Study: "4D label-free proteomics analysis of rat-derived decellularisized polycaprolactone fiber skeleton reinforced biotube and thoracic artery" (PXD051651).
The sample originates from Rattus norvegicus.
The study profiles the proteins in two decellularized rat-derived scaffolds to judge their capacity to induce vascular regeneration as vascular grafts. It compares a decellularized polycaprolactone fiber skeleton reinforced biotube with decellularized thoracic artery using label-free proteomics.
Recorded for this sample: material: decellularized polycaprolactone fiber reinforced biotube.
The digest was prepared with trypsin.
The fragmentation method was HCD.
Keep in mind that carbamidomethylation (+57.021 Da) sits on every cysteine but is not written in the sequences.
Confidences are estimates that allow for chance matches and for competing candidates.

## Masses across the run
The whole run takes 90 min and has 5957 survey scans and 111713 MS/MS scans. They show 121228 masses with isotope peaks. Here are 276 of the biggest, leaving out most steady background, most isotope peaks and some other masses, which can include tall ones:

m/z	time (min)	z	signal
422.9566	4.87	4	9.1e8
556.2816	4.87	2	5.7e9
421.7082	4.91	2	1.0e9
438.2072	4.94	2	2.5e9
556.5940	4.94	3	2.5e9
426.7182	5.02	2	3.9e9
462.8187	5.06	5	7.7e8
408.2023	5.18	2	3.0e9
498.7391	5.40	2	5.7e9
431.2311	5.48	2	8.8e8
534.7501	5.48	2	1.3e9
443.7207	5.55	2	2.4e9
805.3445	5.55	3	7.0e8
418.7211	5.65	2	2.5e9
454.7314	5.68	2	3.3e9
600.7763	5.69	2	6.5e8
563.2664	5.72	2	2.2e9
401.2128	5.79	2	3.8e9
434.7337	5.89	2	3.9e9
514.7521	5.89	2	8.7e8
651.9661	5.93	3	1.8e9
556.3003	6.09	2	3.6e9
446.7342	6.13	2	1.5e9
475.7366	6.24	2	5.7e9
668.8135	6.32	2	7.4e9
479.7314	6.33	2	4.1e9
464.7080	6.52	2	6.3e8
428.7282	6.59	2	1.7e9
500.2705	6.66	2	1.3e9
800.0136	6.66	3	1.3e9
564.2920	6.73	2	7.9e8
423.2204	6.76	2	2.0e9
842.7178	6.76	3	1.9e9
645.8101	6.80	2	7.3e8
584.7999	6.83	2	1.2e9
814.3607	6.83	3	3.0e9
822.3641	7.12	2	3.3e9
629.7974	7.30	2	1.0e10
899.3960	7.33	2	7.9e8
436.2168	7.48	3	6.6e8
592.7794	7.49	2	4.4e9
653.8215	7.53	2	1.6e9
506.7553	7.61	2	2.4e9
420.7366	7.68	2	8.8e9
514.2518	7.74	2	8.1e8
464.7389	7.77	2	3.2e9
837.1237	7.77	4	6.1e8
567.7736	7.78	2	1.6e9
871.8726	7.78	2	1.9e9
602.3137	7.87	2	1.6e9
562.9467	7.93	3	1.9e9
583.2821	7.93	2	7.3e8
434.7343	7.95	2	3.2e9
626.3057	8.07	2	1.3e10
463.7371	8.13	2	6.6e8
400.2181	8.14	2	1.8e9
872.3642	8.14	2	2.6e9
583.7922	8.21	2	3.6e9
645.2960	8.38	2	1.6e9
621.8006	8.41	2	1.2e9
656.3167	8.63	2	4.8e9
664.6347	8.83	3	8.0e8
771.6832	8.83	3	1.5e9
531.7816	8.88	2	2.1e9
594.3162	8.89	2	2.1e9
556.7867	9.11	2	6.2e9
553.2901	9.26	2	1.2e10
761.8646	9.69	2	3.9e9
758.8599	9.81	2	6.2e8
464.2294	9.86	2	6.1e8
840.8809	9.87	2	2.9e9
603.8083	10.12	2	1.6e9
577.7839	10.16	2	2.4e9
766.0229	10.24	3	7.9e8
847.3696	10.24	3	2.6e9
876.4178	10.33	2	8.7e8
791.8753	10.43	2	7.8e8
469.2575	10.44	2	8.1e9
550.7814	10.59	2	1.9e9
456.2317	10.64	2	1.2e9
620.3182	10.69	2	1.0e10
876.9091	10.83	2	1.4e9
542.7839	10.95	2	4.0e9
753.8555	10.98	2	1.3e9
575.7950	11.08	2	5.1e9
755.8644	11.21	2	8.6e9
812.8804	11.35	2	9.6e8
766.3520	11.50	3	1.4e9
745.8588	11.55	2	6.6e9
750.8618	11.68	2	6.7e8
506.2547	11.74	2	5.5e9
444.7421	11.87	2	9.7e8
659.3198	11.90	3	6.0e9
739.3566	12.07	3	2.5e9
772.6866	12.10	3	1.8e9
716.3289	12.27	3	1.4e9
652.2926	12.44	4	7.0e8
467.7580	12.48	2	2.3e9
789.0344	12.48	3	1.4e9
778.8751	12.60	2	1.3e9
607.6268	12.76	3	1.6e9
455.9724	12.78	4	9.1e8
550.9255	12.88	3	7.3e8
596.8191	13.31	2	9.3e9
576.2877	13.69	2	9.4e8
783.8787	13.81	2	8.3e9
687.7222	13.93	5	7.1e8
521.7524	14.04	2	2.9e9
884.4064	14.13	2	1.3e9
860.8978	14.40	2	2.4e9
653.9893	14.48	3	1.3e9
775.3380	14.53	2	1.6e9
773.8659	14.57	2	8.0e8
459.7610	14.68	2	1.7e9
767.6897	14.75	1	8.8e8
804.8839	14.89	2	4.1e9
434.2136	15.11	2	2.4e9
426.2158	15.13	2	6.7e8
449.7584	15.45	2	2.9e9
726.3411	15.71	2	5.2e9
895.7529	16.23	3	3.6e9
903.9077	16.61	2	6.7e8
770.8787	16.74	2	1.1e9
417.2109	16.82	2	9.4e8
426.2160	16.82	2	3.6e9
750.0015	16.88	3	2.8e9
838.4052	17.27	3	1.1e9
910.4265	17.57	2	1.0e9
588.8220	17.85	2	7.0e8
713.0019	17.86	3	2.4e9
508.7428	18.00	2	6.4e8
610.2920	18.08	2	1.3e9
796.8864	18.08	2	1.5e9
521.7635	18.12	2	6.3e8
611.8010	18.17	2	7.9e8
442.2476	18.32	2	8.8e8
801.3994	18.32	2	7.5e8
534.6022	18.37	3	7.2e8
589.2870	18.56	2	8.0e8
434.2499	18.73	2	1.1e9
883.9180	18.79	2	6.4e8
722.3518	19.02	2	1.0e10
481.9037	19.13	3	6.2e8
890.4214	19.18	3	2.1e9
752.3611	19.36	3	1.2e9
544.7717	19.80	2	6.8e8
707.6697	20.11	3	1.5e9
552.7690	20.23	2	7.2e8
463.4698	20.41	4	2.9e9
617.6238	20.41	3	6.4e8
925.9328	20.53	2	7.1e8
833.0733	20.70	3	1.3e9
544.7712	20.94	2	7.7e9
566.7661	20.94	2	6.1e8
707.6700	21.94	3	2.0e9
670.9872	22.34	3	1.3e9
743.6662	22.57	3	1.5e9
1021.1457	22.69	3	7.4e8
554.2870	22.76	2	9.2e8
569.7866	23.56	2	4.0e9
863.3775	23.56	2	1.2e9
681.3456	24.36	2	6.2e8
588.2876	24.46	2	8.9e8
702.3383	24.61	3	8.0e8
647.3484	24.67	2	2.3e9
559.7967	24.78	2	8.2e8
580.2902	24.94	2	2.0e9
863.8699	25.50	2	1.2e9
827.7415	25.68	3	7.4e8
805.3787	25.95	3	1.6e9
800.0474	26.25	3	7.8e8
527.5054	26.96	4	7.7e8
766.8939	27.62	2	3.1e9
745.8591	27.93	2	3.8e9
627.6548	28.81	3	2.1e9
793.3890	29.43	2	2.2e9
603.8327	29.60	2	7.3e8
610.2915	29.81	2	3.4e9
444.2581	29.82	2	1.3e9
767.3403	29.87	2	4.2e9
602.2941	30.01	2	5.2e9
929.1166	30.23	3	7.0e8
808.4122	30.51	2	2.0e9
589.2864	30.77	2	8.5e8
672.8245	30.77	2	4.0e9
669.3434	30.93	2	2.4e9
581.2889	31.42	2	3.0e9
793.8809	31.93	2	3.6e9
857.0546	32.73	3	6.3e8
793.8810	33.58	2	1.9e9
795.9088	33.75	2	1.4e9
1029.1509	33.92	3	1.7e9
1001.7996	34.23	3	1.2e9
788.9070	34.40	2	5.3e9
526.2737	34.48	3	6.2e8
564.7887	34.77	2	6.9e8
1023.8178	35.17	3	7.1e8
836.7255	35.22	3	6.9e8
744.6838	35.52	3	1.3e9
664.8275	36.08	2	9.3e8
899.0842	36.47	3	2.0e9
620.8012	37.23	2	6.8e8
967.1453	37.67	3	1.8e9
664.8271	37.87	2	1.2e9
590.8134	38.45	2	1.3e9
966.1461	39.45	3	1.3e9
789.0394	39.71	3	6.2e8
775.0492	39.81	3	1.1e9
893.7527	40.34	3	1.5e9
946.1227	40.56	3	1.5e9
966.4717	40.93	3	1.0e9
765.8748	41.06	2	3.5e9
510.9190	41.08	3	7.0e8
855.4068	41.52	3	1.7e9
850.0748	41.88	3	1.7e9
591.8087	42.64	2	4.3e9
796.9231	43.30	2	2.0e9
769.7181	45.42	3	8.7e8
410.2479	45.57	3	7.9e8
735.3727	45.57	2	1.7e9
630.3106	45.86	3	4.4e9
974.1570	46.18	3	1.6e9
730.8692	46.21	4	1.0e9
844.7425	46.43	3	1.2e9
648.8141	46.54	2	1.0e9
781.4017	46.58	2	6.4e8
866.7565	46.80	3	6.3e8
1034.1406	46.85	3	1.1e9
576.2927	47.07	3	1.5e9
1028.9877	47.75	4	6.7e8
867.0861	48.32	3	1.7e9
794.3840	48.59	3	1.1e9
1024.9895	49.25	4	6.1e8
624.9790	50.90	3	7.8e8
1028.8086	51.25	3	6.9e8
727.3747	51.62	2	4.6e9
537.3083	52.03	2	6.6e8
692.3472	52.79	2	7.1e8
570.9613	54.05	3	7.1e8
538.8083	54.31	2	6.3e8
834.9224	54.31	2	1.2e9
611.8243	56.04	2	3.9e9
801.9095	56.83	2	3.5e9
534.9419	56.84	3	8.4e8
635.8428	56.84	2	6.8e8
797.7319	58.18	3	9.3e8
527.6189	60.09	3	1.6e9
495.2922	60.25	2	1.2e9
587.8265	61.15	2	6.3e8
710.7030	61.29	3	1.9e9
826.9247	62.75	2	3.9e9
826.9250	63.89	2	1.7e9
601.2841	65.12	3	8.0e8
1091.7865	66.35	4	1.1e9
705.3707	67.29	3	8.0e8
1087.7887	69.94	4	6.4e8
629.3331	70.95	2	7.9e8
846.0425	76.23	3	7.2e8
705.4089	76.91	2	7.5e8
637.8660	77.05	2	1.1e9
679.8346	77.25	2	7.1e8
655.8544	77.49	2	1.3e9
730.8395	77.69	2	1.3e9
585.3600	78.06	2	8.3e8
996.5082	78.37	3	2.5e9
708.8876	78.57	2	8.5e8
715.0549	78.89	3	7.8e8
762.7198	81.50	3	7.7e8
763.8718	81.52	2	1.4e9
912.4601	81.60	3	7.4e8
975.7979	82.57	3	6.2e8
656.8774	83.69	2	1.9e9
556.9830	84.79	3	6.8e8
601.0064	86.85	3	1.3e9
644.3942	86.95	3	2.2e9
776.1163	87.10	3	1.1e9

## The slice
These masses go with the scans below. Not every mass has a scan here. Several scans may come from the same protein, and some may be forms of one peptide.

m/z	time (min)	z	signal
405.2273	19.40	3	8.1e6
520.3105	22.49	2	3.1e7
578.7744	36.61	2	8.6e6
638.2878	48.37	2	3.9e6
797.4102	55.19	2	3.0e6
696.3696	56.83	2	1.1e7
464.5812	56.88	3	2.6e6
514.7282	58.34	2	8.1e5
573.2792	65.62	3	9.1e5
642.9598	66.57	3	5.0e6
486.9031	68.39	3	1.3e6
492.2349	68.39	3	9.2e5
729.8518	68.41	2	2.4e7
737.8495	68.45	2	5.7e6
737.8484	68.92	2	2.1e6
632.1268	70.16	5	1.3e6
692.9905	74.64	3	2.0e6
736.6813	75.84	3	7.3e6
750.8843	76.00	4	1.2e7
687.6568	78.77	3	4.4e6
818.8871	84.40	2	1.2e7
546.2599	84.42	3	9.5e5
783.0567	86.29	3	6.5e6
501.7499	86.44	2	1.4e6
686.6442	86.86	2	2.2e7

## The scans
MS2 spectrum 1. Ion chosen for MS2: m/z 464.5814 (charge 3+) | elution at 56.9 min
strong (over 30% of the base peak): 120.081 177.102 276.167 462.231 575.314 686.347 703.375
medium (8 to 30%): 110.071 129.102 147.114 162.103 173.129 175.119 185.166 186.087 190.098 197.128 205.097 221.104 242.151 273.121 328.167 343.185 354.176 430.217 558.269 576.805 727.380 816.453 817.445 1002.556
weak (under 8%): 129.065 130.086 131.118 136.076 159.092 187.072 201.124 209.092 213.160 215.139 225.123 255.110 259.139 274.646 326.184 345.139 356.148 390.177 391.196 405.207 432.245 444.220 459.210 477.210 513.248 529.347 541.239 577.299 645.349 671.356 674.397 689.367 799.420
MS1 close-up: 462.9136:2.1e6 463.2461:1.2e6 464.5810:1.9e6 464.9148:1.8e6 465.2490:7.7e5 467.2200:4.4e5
Proposed peptides: {"GFGQSVIQLGETR": 0.99}
Ion assignments: {"immonium F": 120.081, "y1": 175.119, "a2": 177.102, "VI-28 internal": 185.166, "GQ internal": 186.087, "GE internal": 187.072, "b2": 205.097, "VI internal": 213.160, "IQ internal": 242.151, "GQS-18 internal": 255.110, "y2-17": 259.139, "GQS internal": 273.121, "y2": 276.167, "y6-18^2": 343.185, "b4": 390.177, "y3": 405.207, "y4-18": 444.220, "y4": 462.231, "b5": 477.210, "b6-18": 558.269, "y5": 575.314, "b7-18": 671.356, "y6-17": 686.347, "b7": 689.367, "y6": 703.375, "y7": 816.453, "y9": 1002.556}

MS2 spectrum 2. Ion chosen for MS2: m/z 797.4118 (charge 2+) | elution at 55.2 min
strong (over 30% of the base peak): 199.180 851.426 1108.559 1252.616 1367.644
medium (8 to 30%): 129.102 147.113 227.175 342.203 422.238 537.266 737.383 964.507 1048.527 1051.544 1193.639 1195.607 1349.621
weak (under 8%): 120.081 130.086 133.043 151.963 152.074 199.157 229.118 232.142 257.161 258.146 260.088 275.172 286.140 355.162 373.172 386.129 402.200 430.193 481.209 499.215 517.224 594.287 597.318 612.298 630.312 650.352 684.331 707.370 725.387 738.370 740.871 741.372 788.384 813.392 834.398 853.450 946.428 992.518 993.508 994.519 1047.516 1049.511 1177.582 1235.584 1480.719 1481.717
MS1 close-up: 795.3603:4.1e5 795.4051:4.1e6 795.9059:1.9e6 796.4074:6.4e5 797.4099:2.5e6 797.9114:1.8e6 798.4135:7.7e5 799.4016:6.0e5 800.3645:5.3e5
Proposed peptides: {"LIDGSGSINSIDFQK": 0.99}
Ion assignments: {"immonium F": 120.081, "y1-18": 129.102, "y1-17": 130.086, "y1": 147.113, "a2": 199.180, "b2": 227.175, "ID internal": 229.118, "y2-18": 257.161, "y2-17": 258.146, "DGS internal": 260.088, "y2": 275.172, "IDG internal": 286.140, "b3": 342.203, "IDGS internal": 373.172, "SINS internal": 402.200, "y3": 422.238, "NSID internal": 430.193, "y4": 537.266, "b7-18": 612.298, "b7": 630.312, "y5": 650.352, "y13^2": 684.331, "b8-18": 725.387, "y6": 737.383, "y14^2": 740.871, "y14^2 iso1": 741.372, "y7-17": 834.398, "y7": 851.426, "y8": 964.507, "y9": 1051.544, "y10": 1108.559, "y11-18": 1177.582, "y11": 1195.607, "y12-17": 1235.584, "y12": 1252.616, "y13-18": 1349.621, "y13": 1367.644, "y14": 1480.719, "y14 iso1": 1481.717}

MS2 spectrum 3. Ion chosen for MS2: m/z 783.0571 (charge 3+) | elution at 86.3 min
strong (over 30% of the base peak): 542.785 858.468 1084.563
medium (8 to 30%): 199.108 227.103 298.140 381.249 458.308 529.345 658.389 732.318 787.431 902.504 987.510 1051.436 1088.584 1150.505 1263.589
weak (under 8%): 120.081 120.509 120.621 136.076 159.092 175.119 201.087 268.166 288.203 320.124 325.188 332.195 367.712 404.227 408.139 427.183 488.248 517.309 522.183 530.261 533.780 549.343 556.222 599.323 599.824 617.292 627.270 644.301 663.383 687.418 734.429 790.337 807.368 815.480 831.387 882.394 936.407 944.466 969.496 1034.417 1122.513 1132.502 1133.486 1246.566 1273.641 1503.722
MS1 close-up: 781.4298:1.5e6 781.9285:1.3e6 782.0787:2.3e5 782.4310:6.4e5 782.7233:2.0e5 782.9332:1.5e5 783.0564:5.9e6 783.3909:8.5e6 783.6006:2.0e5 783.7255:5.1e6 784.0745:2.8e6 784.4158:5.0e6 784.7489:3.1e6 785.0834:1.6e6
Proposed peptides: {"FGDPLNYEDVIPEAEEAGIIR": 0.90}
Ion assignments: {"immonium F": 120.081, "immonium Y": 136.076, "y1": 175.119, "PE-28 internal": 199.108, "EA internal": 201.087, "PE internal": 227.103, "y2": 288.203, "PEA internal": 298.140, "b3": 320.124, "PLN internal": 325.188, "YED internal": 408.139, "PEAE internal": 427.183, "y4": 458.308, "PLNY internal": 488.248, "NYED internal": 522.183, "y5": 529.345, "b5": 530.261, "y10-18^2": 533.780, "y10^2": 542.785, "PEAEE internal": 556.222, "y11^2": 599.323, "y11^2 iso1": 599.824, "PLNYE internal": 617.292, "b6": 644.301, "y6": 658.389, "PLNYED internal": 732.318, "y7": 787.431, "b7-17": 790.337, "b7": 807.368, "y8": 858.468, "b8": 936.407, "y9-18": 969.496, "y9": 987.510, "b9-17": 1034.417, "b9": 1051.436, "y10": 1084.563, "a10": 1122.513, "b10-18": 1132.502, "b10-17": 1133.486, "b10": 1150.505, "b11-17": 1246.566, "b11": 1263.589}

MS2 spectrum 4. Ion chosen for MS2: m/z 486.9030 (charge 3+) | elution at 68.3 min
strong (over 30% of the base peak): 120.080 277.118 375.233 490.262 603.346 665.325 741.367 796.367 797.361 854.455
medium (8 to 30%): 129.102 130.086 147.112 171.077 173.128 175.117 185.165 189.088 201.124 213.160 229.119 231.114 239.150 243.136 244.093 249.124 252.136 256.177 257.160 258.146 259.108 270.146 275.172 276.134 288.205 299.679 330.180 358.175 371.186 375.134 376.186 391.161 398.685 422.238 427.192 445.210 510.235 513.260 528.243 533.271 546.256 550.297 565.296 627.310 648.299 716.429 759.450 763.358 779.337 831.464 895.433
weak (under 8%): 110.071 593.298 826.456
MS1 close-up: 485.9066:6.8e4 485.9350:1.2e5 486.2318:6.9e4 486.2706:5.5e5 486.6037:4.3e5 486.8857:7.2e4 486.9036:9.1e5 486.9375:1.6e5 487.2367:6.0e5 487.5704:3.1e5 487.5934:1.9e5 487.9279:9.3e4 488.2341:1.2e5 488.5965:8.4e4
Proposed peptides: {"EFVSTVMDQFQK": 0.99}
Ion assignments: {"immonium F": 120.080, "y1-18": 129.102, "y1-17": 130.086, "y1": 147.112, "a2": 249.124, "y2-18": 257.160, "y2-17": 258.146, "b2-18": 259.108, "y2": 275.172, "b2": 277.118, "b3-18": 358.175, "MDQ internal": 375.134, "b3": 376.186, "DQF internal": 391.161, "y6^2": 398.685, "y3": 422.238, "b4-18": 445.210, "y4-17": 533.271, "b5-18": 546.256, "y4": 550.297, "y5-17": 648.299, "y5": 665.325, "y6-17": 779.337, "y6": 796.367, "y7": 895.433}
Another precursor seems to contribute: VRPCIDLIDSLR, charge 3, m/z 486.27; its peaks: y1 175.117, b2 256.177, y2 288.205, y3 375.233, y4 490.262, b4 513.260, y5 603.346, y6 716.429, b6 741.367, b7 854.455

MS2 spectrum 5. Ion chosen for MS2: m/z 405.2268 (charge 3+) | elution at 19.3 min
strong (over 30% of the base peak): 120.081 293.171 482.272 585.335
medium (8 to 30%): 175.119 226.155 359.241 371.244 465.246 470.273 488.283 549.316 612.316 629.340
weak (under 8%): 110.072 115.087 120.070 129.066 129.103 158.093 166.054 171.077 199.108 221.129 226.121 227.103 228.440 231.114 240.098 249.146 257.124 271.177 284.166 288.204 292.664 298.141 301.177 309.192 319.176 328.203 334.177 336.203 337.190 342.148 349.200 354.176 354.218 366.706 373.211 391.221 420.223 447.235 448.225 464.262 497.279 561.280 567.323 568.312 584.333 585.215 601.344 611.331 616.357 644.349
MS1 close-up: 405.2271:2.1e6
Proposed peptides: {"KPQQFPEALR": 0.99}
Ion assignments: {"immonium F": 120.081, "y1-17": 158.093, "y1": 175.119, "PE-28 internal": 199.108, "b2": 226.155, "PE internal": 227.103, "QQ internal": 257.124, "y2-17": 271.177, "y5-18^2": 284.166, "y2": 288.204, "y5^2": 293.171, "PEA internal": 298.141, "b3-18": 336.203, "b3-17": 337.190, "PQQ internal": 354.176, "b3": 354.218, "y3": 359.241, "y6^2": 366.706, "b4-18": 464.262, "b4-17": 465.246, "y4-18": 470.273, "b4": 482.272, "y4": 488.283, "y5-18": 567.323, "y5-17": 568.312, "y5": 585.335, "a5": 601.344, "b5-18": 611.331, "b5-17": 612.316, "b5": 629.340}

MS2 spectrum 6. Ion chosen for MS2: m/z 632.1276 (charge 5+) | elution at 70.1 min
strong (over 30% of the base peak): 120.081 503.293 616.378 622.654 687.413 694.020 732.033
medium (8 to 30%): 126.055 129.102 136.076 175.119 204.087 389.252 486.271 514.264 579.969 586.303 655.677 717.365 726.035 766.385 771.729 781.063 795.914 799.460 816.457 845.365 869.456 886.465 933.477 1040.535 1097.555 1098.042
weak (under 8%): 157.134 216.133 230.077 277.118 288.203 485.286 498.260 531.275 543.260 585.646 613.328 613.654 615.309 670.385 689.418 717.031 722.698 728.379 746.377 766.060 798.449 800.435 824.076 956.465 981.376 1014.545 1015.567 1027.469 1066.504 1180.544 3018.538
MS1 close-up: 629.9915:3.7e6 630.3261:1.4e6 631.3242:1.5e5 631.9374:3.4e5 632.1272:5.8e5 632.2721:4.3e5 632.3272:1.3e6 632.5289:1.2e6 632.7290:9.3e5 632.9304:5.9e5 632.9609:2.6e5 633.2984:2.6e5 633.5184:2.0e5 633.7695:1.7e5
Proposed peptides: {"RELDTIASKPAGDHVFQVDNFEALNTIR": 0.99}
Ion assignments: {"immonium F": 120.081, "y1": 175.119, "SK internal": 216.133, "DN internal": 230.077, "FE internal": 277.118, "y2": 288.203, "y3": 389.252, "y4-18": 485.286, "y4-17": 486.271, "y4": 503.293, "b4": 514.264, "b16^3": 579.969, "b5": 615.309, "y5": 616.378, "b17^3": 622.654, "b18^3": 655.677, "y6-17": 670.385, "y6": 687.413, "b19^3": 694.020, "b20^3": 732.033, "b14^2": 746.377, "b21^3": 781.063, "b15^2": 795.914, "y7-18": 798.449, "y7": 816.457, "b22^3": 824.076, "b16^2": 869.456, "b8": 886.465, "b17^2": 933.477, "b19^2": 1040.535, "b20^2": 1097.555}

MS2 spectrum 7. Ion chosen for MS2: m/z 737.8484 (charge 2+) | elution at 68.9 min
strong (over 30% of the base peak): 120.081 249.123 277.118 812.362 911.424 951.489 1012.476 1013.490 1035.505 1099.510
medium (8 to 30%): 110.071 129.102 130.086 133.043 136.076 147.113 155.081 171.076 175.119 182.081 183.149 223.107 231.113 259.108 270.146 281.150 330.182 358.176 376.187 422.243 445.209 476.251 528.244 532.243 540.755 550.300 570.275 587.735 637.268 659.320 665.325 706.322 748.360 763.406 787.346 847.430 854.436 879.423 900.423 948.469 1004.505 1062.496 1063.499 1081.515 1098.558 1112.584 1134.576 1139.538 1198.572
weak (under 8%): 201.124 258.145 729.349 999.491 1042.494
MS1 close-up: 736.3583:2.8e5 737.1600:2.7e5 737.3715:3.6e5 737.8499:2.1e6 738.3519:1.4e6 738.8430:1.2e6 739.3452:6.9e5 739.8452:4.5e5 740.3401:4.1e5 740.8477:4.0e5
Against scan 4, the neutral mass is about 16.00 Da heavier. Shared peaks include scan 4's b2, b3, y1, y3, y4 and y5. Moved by the same mass: scan 4's y6 to 812.362, y7 to 911.424.
Proposed peptides: {"EFVSTVM(ox)DQFQK": 0.99}
Ion assignments: {"immonium F": 120.081, "y1-18": 129.102, "y1-17": 130.086, "y1": 147.113, "TV internal": 201.124, "a2": 249.123, "y2-17": 258.145, "b2-18": 259.108, "b2": 277.118, "b3-18": 358.176, "b3": 376.187, "y3": 422.243, "b4-18": 445.209, "y4": 550.300, "y5": 665.325, "y6-64": 748.360, "y6": 812.362, "y7-64": 847.430, "y7": 911.424, "y8": 1012.476, "y9-64": 1035.505, "y9": 1099.510, "y10-64": 1134.576, "y10": 1198.572}

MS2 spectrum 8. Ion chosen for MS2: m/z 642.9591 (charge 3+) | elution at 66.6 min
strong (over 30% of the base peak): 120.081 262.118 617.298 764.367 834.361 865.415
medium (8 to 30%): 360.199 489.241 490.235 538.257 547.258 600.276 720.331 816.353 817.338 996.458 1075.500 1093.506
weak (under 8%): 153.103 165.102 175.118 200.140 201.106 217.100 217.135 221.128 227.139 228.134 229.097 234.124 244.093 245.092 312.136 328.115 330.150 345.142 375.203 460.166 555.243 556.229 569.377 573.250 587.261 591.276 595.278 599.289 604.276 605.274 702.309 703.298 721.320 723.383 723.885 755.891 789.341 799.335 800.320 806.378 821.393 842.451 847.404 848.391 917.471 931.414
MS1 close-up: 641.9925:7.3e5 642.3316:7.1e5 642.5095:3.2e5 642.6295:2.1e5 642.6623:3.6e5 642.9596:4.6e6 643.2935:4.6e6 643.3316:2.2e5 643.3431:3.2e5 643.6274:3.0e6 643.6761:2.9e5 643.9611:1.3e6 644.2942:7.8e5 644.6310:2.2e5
Proposed peptides: {"FNLDTENPMTFQENAR": 0.99}
Ion assignments: {"immonium F": 120.081, "y1": 175.118, "NL-28 internal": 200.140, "NL internal": 228.134, "a2": 234.124, "EN internal": 244.093, "b2-17": 245.092, "b2": 262.118, "PMT-18 internal": 312.136, "PMT internal": 330.150, "TEN internal": 345.142, "y3": 360.199, "b3": 375.203, "DTEN internal": 460.166, "y4": 489.241, "y9-18^2": 538.257, "y9^2": 547.258, "b5": 591.276, "y10-18^2": 595.278, "y5-18": 599.289, "y5-17": 600.276, "y10^2": 604.276, "PMTFQ internal": 605.274, "y5": 617.298, "b6-18": 702.309, "b6-17": 703.298, "y6": 764.367, "b7-18": 816.353, "b7-17": 817.338, "b7": 834.361, "y7-18": 847.404, "y7-17": 848.391, "y7": 865.415, "b8": 931.414, "y8": 996.458, "y9-18": 1075.500, "y9": 1093.506}

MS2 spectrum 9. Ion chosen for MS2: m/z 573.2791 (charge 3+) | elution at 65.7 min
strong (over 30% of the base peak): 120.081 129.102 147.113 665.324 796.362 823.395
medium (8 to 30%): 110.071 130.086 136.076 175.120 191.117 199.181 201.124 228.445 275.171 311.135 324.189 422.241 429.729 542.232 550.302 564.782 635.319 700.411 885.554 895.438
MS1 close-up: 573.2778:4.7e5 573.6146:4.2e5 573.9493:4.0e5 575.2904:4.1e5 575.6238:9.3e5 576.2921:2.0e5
Compared with scan 4, the neutral mass is about 259.13 Da heavier. The peaks in common include scan 4's y1, y2, y3, y4, y5, y6 and y7. Moved by the same mass: scan 4's b3 to 635.319 (b5 here).
Proposed peptides: {"MKEFVSTVMDQFQK": 0.99}
Ion assignments: {"immonium F": 120.081, "y1-18": 129.102, "y1-17": 130.086, "y1": 147.113, "TV internal": 201.124, "y2": 275.171, "y3": 422.241, "y4": 550.302, "b5": 635.319, "y5": 665.324, "y6": 796.362, "b7": 823.395, "y7": 895.438}

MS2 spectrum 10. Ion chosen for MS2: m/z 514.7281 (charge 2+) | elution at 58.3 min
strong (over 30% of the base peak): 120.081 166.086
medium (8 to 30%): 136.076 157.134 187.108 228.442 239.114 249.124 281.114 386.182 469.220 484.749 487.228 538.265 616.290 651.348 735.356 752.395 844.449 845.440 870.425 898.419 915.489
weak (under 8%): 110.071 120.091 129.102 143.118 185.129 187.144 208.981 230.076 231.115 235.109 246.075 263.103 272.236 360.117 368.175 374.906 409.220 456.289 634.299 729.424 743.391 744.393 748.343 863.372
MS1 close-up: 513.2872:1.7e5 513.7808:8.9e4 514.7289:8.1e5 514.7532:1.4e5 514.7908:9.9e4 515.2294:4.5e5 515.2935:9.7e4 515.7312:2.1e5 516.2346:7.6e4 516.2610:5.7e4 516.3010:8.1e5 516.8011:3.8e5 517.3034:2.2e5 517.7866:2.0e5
Proposed peptides: {"THFTFNDF": 0.99}
Ion assignments: {"immonium H": 110.071, "immonium F": 120.081, "y1": 166.086, "ND internal": 230.076, "FT-18 internal": 231.115, "b2": 239.114, "FT internal": 249.124, "y2-18": 263.103, "y2": 281.114, "b3-18": 368.175, "b3": 386.182, "b4-18": 469.220, "b4": 487.228, "b5-18": 616.290, "b5": 634.299, "b6": 748.343, "b7": 863.372}

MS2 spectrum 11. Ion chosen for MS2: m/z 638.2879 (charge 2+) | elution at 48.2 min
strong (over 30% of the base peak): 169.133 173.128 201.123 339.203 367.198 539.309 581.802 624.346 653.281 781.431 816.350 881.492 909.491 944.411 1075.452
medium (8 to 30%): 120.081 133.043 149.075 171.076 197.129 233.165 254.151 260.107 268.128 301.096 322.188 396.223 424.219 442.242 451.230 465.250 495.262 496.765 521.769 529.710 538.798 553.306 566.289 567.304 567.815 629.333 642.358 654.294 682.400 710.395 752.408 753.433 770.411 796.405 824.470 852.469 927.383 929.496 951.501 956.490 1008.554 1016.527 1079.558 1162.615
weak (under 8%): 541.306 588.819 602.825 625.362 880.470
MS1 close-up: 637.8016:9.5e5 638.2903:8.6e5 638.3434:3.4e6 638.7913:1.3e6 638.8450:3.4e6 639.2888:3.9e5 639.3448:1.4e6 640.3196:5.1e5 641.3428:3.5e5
Proposed peptides: {"SLMQYSDEFR": 0.99}
Ion assignments: {"immonium F": 120.081, "a2": 173.128, "b2": 201.123, "y2": 322.188, "y3": 451.230, "y6": 816.350, "y7-17": 927.383, "y7": 944.411, "y8": 1075.452}

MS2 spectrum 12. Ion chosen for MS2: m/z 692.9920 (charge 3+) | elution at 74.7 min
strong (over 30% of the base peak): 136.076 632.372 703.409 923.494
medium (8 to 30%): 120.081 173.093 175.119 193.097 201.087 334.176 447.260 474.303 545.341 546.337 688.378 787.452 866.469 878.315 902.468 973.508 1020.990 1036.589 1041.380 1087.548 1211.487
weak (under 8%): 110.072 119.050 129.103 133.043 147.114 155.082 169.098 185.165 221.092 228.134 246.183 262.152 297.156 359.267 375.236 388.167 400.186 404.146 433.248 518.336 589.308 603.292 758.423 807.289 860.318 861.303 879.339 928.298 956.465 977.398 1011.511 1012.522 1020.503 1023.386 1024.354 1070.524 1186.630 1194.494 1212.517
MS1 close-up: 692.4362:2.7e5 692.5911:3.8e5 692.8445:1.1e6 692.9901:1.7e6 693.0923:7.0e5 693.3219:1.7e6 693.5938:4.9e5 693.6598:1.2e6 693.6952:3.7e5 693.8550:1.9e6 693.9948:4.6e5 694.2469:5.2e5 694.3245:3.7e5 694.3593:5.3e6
Proposed peptides: {"IDSDM(ox)NDAYLGYASAVISR": 0.99}
Ion assignments: {"immonium Y": 136.076, "y1": 175.119, "GY-28 internal": 193.097, "GY internal": 221.092, "y2": 262.152, "YLG internal": 334.176, "y3": 375.236, "y4": 474.303, "y5": 545.341, "y6": 632.372, "y7": 703.409, "b7": 807.289, "b8-18": 860.318, "b8-17": 861.303, "y8": 866.469, "b8": 878.315, "y9": 923.494, "b9-18": 1023.386, "b9-17": 1024.354, "y10": 1036.589, "b9": 1041.380, "b11": 1211.487}

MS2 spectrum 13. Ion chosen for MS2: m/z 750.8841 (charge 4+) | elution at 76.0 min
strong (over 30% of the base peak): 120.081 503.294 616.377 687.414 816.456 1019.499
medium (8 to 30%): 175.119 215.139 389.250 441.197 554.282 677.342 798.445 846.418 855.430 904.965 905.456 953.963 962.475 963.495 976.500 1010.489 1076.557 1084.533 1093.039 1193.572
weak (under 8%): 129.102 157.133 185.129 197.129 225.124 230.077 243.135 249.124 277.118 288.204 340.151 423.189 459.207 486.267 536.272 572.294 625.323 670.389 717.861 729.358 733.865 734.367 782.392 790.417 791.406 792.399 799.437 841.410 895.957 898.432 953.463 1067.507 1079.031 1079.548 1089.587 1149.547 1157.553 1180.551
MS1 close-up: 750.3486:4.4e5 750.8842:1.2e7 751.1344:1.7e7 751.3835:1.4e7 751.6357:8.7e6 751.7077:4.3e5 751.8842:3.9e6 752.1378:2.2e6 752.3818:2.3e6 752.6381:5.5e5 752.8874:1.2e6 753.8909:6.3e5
Relative to scan 6, this peptide measures about 156.09 Da lighter. The peaks in common include scan 6's y1, y2, y3, y4, y5, y6 and y7. Moved by the same mass, divided by the ion's charge: scan 6's b5 to 459.207 (b4 here), b15^2 to 717.861 (b14^2 here), b16^2 to 791.406 (b15^2 here), b17^2 to 855.430 (b16^2 here), b19^2 to 962.475 (b18^2 here).
Proposed peptides: {"ELDTIASKPAGDHVFQVDNFEALNTIR": 0.99}
Ion assignments: {"immonium F": 120.081, "IA-28 internal": 157.133, "y1": 175.119, "IA internal": 185.129, "a2": 215.139, "b2-18": 225.124, "DN internal": 230.077, "b2": 243.135, "FE-28 internal": 249.124, "FE internal": 277.118, "y2": 288.204, "b3-18": 340.151, "y3": 389.250, "b4-18": 441.197, "b4": 459.207, "y4-17": 486.267, "y4": 503.294, "b5-18": 554.282, "b5": 572.294, "y5": 616.377, "b6-18": 625.323, "y6-17": 670.389, "y6": 687.414, "b14^2": 717.861, "b15-18^2": 782.392, "b15^2": 791.406, "y7-18": 798.445, "y7-17": 799.437, "y7": 816.456, "b16-18^2": 846.418, "b16^2": 855.430, "b17-18^2": 895.957, "b17^2": 904.965, "b18-18^2": 953.463, "b18-17^2": 953.963, "b18^2": 962.475, "b19-18^2": 1010.489, "b19^2": 1019.499, "b20^2": 1093.039, "b21^2": 1157.553}

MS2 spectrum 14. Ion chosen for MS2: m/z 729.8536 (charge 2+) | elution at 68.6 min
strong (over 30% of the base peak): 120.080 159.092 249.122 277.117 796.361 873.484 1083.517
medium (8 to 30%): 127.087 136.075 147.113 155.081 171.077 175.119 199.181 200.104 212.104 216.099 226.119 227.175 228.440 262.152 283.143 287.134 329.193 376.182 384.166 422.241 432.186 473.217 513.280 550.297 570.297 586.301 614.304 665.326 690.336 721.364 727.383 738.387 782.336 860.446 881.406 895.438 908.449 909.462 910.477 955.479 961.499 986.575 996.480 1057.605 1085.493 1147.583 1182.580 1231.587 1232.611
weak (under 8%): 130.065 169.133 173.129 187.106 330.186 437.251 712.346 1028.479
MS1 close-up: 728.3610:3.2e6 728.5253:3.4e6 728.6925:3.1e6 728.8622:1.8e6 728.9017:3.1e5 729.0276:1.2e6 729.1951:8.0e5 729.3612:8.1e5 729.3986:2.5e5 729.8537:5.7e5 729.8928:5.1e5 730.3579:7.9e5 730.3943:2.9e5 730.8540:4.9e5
Same neutral mass as scan 4, in a different charge state and at about the same time. Shared peaks include scan 4's b2, b3, y1, y3, y4, y5, y6 and y7.
Proposed peptides: {"EFVSTVMDQFQK": 0.99}
Ion assignments: {"immonium F": 120.080, "y1": 147.113, "a2": 249.122, "b2": 277.117, "b3": 376.182, "y3": 422.241, "y4": 550.297, "y5": 665.326, "y6": 796.361, "y7": 895.438, "y8": 996.480, "y9": 1083.517, "y10": 1182.580}

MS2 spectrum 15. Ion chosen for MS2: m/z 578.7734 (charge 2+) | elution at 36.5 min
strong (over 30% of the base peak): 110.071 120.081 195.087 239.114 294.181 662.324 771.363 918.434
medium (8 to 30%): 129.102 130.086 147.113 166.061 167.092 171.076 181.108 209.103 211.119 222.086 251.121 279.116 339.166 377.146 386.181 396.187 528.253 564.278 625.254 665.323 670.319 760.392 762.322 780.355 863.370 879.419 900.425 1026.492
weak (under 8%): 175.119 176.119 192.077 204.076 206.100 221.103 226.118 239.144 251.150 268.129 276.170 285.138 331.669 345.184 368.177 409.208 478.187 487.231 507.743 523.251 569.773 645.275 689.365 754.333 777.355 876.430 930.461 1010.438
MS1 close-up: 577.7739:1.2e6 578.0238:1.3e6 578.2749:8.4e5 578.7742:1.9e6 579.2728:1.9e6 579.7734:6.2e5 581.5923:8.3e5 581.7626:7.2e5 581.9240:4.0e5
Relative to scan 10, the neutral mass is about 128.09 Da heavier. Shared peaks include that scan's b2, b3, b4 and b7. Shifted by that mass: that scan's y1 to 294.181 (y2 here), y2 to 409.208 (y3 here).
Proposed peptides: {"THFTFNDFK": 0.99}
Ion assignments: {"immonium H": 110.071, "immonium F": 120.081, "y1-18": 129.102, "y1-17": 130.086, "y1": 147.113, "a2": 211.119, "b2-18": 221.103, "b2": 239.114, "y2-18": 276.170, "y2": 294.181, "FND internal": 377.146, "b3": 386.181, "y3": 409.208, "b4": 487.231, "y4": 523.251, "y8^2": 528.253, "prec-18^2": 569.773, "y5": 670.319, "y6-17": 754.333, "y6": 771.363, "b7": 863.370, "y7-18": 900.425, "y7": 918.434, "b8": 1010.438}

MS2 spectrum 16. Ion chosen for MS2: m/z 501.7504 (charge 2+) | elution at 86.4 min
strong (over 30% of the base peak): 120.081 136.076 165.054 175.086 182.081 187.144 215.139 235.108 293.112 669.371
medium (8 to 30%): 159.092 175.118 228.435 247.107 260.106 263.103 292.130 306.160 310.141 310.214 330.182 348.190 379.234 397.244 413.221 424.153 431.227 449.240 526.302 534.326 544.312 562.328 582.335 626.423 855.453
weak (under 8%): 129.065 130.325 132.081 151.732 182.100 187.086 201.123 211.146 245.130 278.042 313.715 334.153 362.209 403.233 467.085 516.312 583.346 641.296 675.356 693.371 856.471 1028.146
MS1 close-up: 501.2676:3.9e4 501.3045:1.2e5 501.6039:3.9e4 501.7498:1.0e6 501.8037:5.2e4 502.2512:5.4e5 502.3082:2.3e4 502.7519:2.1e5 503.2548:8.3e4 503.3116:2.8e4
Proposed peptides: {"TLFSLMQY": 0.99}
Ion assignments: {"immonium F": 120.081, "immonium Y": 136.076, "y1": 182.081, "a2": 187.144, "SL internal": 201.123, "b2": 215.139, "FS internal": 235.108, "LM internal": 245.130, "MQ internal": 260.106, "y2-18": 292.130, "y2-17": 293.112, "y2": 310.141, "LFS-18 internal": 330.182, "LFS internal": 348.190, "b3": 362.209, "y3-17": 424.153, "b4-18": 431.227, "b4": 449.240, "a5": 534.326, "b5-18": 544.312, "b5": 562.328, "y5": 641.296, "b6-18": 675.356, "b6": 693.371}

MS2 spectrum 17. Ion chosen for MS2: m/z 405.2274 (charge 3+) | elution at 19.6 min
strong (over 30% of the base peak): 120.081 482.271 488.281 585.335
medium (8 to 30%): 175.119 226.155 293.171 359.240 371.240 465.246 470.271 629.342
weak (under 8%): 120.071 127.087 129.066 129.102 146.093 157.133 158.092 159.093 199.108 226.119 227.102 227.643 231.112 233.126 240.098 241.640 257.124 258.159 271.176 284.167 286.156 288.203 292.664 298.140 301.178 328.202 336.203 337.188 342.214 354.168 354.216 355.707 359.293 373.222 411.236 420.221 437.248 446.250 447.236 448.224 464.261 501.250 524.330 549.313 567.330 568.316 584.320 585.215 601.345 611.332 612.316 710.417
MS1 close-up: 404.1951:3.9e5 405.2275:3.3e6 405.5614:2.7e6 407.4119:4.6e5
Same precursor as scan 5 and at about the same time. The peaks in common include that scan's b4, b5, y1, y2, y3, y4, y5 and y5^2.
Proposed peptides: {"KPQQFPEALR": 0.99}
Ion assignments: {"immonium F": 120.081, "y1-17": 158.092, "y1": 175.119, "PE-28 internal": 199.108, "PQ internal": 226.119, "b2": 226.155, "PE internal": 227.102, "b4-17^2": 233.126, "b4^2": 241.640, "QQ internal": 257.124, "y2-17": 271.176, "y5-18^2": 284.167, "y2": 288.203, "y5^2": 293.171, "PEA internal": 298.140, "b3-18": 336.203, "b3-17": 337.188, "y3-17": 342.214, "b3": 354.216, "y3": 359.240, "b4-18": 464.261, "b4-17": 465.246, "y4-18": 470.271, "b4": 482.271, "y4": 488.281, "y5-18": 567.330, "y5-17": 568.316, "y5": 585.335, "a5": 601.345, "b5-18": 611.332, "b5-17": 612.316, "b5": 629.342}

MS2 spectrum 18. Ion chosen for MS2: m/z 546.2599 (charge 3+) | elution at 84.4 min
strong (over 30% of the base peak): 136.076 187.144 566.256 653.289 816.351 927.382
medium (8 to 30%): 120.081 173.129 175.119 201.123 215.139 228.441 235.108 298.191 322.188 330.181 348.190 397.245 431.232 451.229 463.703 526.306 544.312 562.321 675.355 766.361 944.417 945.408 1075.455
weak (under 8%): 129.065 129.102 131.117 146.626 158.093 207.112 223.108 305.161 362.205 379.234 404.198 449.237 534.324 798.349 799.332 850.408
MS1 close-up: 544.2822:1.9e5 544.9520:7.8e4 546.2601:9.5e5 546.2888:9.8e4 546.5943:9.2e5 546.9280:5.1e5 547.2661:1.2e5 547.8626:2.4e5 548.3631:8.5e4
Against scan 11, the neutral mass is about 361.20 Da heavier. Recurring here: that scan's y2, y3, y6, y7 and y8. Moved by the same mass: scan 11's b2 to 562.321 (b5 here).
Proposed peptides: {"TLFSLMQYSDEFR": 0.99}
Ion assignments: {"immonium F": 120.081, "immonium Y": 136.076, "y1-17": 158.093, "SL-28 internal": 173.129, "y1": 175.119, "a2": 187.144, "SL internal": 201.123, "FS-28 internal": 207.112, "b2": 215.139, "FS internal": 235.108, "y2-17": 305.161, "y2": 322.188, "LFS-18 internal": 330.181, "LFS internal": 348.190, "b3": 362.205, "b4-18": 431.232, "b4": 449.237, "y3": 451.229, "y7-18^2": 463.703, "a5": 534.324, "b5-18": 544.312, "b5": 562.321, "y4": 566.256, "y5": 653.289, "b6-18": 675.355, "y6-18": 798.349, "y6-17": 799.332, "y6": 816.351, "y7-17": 927.382, "y7": 944.417, "y8": 1075.455}

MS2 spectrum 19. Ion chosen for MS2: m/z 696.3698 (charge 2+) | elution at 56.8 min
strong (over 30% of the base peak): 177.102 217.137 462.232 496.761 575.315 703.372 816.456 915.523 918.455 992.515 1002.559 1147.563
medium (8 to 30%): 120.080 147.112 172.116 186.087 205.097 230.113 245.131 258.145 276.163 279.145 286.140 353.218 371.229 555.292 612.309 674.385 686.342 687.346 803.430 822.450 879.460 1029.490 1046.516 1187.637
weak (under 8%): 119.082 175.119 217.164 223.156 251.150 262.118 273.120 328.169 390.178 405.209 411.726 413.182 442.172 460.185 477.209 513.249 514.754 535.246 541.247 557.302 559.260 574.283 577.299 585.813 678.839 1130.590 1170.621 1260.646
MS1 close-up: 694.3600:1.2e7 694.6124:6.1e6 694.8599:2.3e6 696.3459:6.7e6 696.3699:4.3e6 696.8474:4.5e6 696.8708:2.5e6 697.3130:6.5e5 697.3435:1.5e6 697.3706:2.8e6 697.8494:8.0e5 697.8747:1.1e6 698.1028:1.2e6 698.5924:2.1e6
The same neutral mass as scan 1, at another charge and at about the same time. The peaks in common include scan 1's b5, y1, y3, y4, y5, y6, y7 and y9.
Proposed peptides: {"GFGQSVIQLGETR": 0.99}
Ion assignments: {"immonium F": 120.080, "y1": 175.119, "a2": 177.102, "GQ internal": 186.087, "b2": 205.097, "b3": 262.118, "GQS internal": 273.120, "b4": 390.178, "y3": 405.209, "b5-17": 460.185, "y4": 462.232, "b5": 477.209, "y5-18": 557.302, "y5": 575.315, "y11-17^2": 585.813, "y6-17": 686.342, "y6": 703.372, "y7": 816.456, "y8": 915.523, "y9": 1002.559, "y11-17": 1170.621, "y11": 1187.637}

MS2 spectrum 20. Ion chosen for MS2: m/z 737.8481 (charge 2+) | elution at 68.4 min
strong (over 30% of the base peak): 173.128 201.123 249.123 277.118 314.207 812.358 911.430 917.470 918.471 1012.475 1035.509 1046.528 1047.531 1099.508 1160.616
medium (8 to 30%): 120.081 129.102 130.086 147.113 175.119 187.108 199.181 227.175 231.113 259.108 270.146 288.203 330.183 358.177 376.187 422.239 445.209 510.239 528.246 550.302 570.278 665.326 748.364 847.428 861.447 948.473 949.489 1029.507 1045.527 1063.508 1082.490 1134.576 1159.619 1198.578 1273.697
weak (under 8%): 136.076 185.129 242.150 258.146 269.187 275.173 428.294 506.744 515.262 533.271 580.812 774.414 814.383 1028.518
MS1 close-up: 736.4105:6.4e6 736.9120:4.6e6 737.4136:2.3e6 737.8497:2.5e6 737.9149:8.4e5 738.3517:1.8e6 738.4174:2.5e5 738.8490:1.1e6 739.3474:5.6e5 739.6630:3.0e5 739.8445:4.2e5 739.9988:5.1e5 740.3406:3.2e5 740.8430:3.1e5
Same precursor as scan 7. The peaks in common include scan 7's y3, y4, y5, y6, y7, y8, y9 and y10.
Proposed peptides: {"EFVSTVM(ox)DQFQK": 0.99}
Ion assignments: {"immonium F": 120.081, "y1-18": 129.102, "y1-17": 130.086, "y1": 147.113, "TV-28 internal": 173.128, "VS internal": 187.108, "TV internal": 201.123, "a2": 249.123, "y2-17": 258.146, "b2-18": 259.108, "y2": 275.173, "b2": 277.118, "b3-18": 358.177, "b3": 376.187, "y3": 422.239, "b4-18": 445.209, "y8^2": 506.744, "y4-17": 533.271, "y4": 550.302, "y5": 665.326, "y6-64": 748.364, "y6": 812.358, "y7-64": 847.428, "y7": 911.430, "y8-64": 948.473, "y8": 1012.475, "y9-64": 1035.509, "y9-17": 1082.490, "y9": 1099.508, "y10-64": 1134.576, "y10": 1198.578}

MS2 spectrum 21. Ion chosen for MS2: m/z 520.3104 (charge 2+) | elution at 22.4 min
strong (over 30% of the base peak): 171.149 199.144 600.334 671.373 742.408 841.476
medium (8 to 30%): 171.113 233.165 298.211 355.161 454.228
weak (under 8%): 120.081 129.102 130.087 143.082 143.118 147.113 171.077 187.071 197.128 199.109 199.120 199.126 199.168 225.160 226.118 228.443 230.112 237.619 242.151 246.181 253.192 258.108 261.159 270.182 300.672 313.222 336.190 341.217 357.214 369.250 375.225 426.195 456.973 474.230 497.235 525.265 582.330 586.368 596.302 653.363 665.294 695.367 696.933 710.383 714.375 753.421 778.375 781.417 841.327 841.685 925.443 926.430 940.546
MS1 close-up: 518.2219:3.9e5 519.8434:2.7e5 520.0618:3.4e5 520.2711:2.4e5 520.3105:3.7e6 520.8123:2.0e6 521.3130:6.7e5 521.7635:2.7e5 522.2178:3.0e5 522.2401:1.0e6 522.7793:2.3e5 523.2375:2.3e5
Proposed peptides: {"VVVAAPQEVK": 0.99}
Ion assignments: {"y1-18": 129.102, "y1-17": 130.087, "AA internal": 143.082, "VA-28 internal": 143.118, "y1": 147.113, "VA internal": 171.113, "a2": 171.149, "b2": 199.144, "PQ internal": 226.118, "QE-28 internal": 230.112, "VAA internal": 242.151, "y2": 246.181, "QE internal": 258.108, "VVA internal": 270.182, "b3": 298.211, "y5^2": 300.672, "y6^2": 336.190, "VVAA internal": 341.217, "PQE internal": 355.161, "y3-18": 357.214, "b4": 369.250, "y3": 375.225, "APQE internal": 426.195, "PQEV internal": 454.228, "y5-18": 582.330, "y5": 600.334, "y6-18": 653.363, "y6": 671.373, "y7": 742.408, "y8": 841.476, "y9": 940.546}

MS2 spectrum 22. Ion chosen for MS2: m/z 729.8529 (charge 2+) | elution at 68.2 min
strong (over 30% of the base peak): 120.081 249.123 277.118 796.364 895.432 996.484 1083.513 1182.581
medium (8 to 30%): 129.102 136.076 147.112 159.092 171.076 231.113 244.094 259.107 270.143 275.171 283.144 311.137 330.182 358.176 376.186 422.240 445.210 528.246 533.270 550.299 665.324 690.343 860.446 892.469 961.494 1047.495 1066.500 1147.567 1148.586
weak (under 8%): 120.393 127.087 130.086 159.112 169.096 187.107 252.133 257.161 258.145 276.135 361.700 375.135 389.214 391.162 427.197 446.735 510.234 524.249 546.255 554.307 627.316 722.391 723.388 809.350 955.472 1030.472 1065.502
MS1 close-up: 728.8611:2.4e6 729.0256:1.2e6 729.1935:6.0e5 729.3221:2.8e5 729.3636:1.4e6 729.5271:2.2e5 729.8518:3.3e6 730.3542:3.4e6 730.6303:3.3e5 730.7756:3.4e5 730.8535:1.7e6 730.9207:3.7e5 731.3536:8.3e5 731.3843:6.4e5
Same precursor as scan 14 and at about the same time. The peaks in common include that scan's y3, y4, y5, y6, y7, y8, y9 and y10.
Proposed peptides: {"EFVSTVMDQFQK": 0.99}
Ion assignments: {"immonium F": 120.081, "y1-18": 129.102, "y1-17": 130.086, "y1": 147.112, "VS-28 internal": 159.112, "VS-18 internal": 169.096, "VS internal": 187.107, "DQ internal": 244.094, "a2": 249.123, "y2-18": 257.161, "y2-17": 258.145, "b2-18": 259.107, "y2": 275.171, "QF internal": 276.135, "b2": 277.118, "b3-18": 358.176, "MDQ internal": 375.135, "b3": 376.186, "DQF internal": 391.162, "y3": 422.240, "b4-18": 445.210, "y4-17": 533.270, "b5-18": 546.255, "y4": 550.299, "y5": 665.324, "y6": 796.364, "y7": 895.432, "y8": 996.484, "y9-18": 1065.502, "y9": 1083.513, "y10": 1182.581}

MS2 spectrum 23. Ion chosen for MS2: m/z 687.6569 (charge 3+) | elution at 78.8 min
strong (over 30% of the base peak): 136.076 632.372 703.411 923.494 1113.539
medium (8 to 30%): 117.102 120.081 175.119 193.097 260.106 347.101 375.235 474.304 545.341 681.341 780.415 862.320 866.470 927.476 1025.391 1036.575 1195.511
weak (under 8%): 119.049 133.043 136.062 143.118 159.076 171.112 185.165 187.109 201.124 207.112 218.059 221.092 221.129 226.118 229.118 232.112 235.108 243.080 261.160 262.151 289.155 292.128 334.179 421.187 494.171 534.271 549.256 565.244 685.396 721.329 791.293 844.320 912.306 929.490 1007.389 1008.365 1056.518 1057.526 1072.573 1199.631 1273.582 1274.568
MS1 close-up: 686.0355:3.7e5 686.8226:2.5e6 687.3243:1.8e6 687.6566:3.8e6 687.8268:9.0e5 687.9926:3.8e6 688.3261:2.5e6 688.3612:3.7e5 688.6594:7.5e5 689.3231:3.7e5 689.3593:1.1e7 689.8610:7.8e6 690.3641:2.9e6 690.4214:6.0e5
Relative to scan 12, this peptide measures about 16.01 Da lighter. Shared peaks include scan 12's y3, y4, y5, y6, y7, y8, y9 and y10. Shifted by that mass: scan 12's b7 to 791.293, b8 to 862.320, b9 to 1025.391.
Proposed peptides: {"IDSDMNDAYLGYASAVISR": 0.99}
Ion assignments: {"immonium Y": 136.076, "LG-28 internal": 143.118, "AS internal": 159.076, "LG internal": 171.112, "y1": 175.119, "GY-28 internal": 193.097, "a2": 201.124, "AY-28 internal": 207.112, "GY internal": 221.092, "b2": 229.118, "AY internal": 235.108, "y2": 262.151, "GYA internal": 292.128, "YLG internal": 334.179, "y3": 375.235, "y4": 474.304, "y5": 545.341, "y6": 632.372, "y7-18": 685.396, "y7": 703.411, "b7": 791.293, "b8-18": 844.320, "b8": 862.320, "y8": 866.470, "y9": 923.494, "b9-17": 1008.365, "b9": 1025.391, "y10": 1036.575, "y11": 1199.631}
Another precursor seems to contribute: VCGEFVFLMDR, charge 2, m/z 686.82; its peaks: b2 260.106, y3 421.187, y4 534.271, y5 681.341, y7 927.476, y8 1056.518, y9 1113.539

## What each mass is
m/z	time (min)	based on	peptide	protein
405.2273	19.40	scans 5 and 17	KPQQFPEALR	Itgam
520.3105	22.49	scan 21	VVVAAPQEVK	Itgam
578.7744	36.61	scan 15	THFTFNDFK	Itgam
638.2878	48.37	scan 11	SLMQYSDEFR	Itgam
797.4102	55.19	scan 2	LIDGSGSINSIDFQK	Itgam
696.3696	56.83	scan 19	GFGQSVIQLGETR	Itgam
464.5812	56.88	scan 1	GFGQSVIQLGETR	Itgam
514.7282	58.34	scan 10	THFTFNDF	Itgam
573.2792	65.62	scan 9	MKEFVSTVMDQFQK	Itgam
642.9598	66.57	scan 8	FNLDTENPMTFQENAR	Itgam
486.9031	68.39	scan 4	EFVSTVMDQFQK	Itgam
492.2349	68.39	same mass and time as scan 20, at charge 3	EFVSTVM(ox)DQFQK	Itgam
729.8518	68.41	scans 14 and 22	EFVSTVMDQFQK	Itgam
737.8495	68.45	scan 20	EFVSTVM(ox)DQFQK	Itgam
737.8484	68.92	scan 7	EFVSTVM(ox)DQFQK	Itgam
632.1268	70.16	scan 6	RELDTIASKPAGDHVFQVDNFEALNTIR	Itgam
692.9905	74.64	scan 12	IDSDM(ox)NDAYLGYASAVISR	Itgam
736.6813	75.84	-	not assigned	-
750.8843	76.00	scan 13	ELDTIASKPAGDHVFQVDNFEALNTIR	Itgam
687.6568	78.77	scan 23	IDSDMNDAYLGYASAVISR	Itgam
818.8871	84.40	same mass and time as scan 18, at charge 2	TLFSLMQYSDEFR	Itgam
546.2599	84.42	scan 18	TLFSLMQYSDEFR	Itgam
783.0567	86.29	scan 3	FGDPLNYEDVIPEAEEAGIIR	Itgam
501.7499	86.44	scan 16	TLFSLMQY	Itgam
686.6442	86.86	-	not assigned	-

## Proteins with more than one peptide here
- Scans 1, 2, 3, 4, 5, 6, 7, 8, 9, 10, 11, 12, 13, 14, 15, 16, 17, 18, 19, 20, 21, 22 and 23: 16 peptides of Integrin subunit alpha D (Itgam, A0A0G2K4L8). These scans cover residues 17-55, 133-142, 154-182, 185-206, 262-282, 298-325 and 395-413 of its 1152 residues.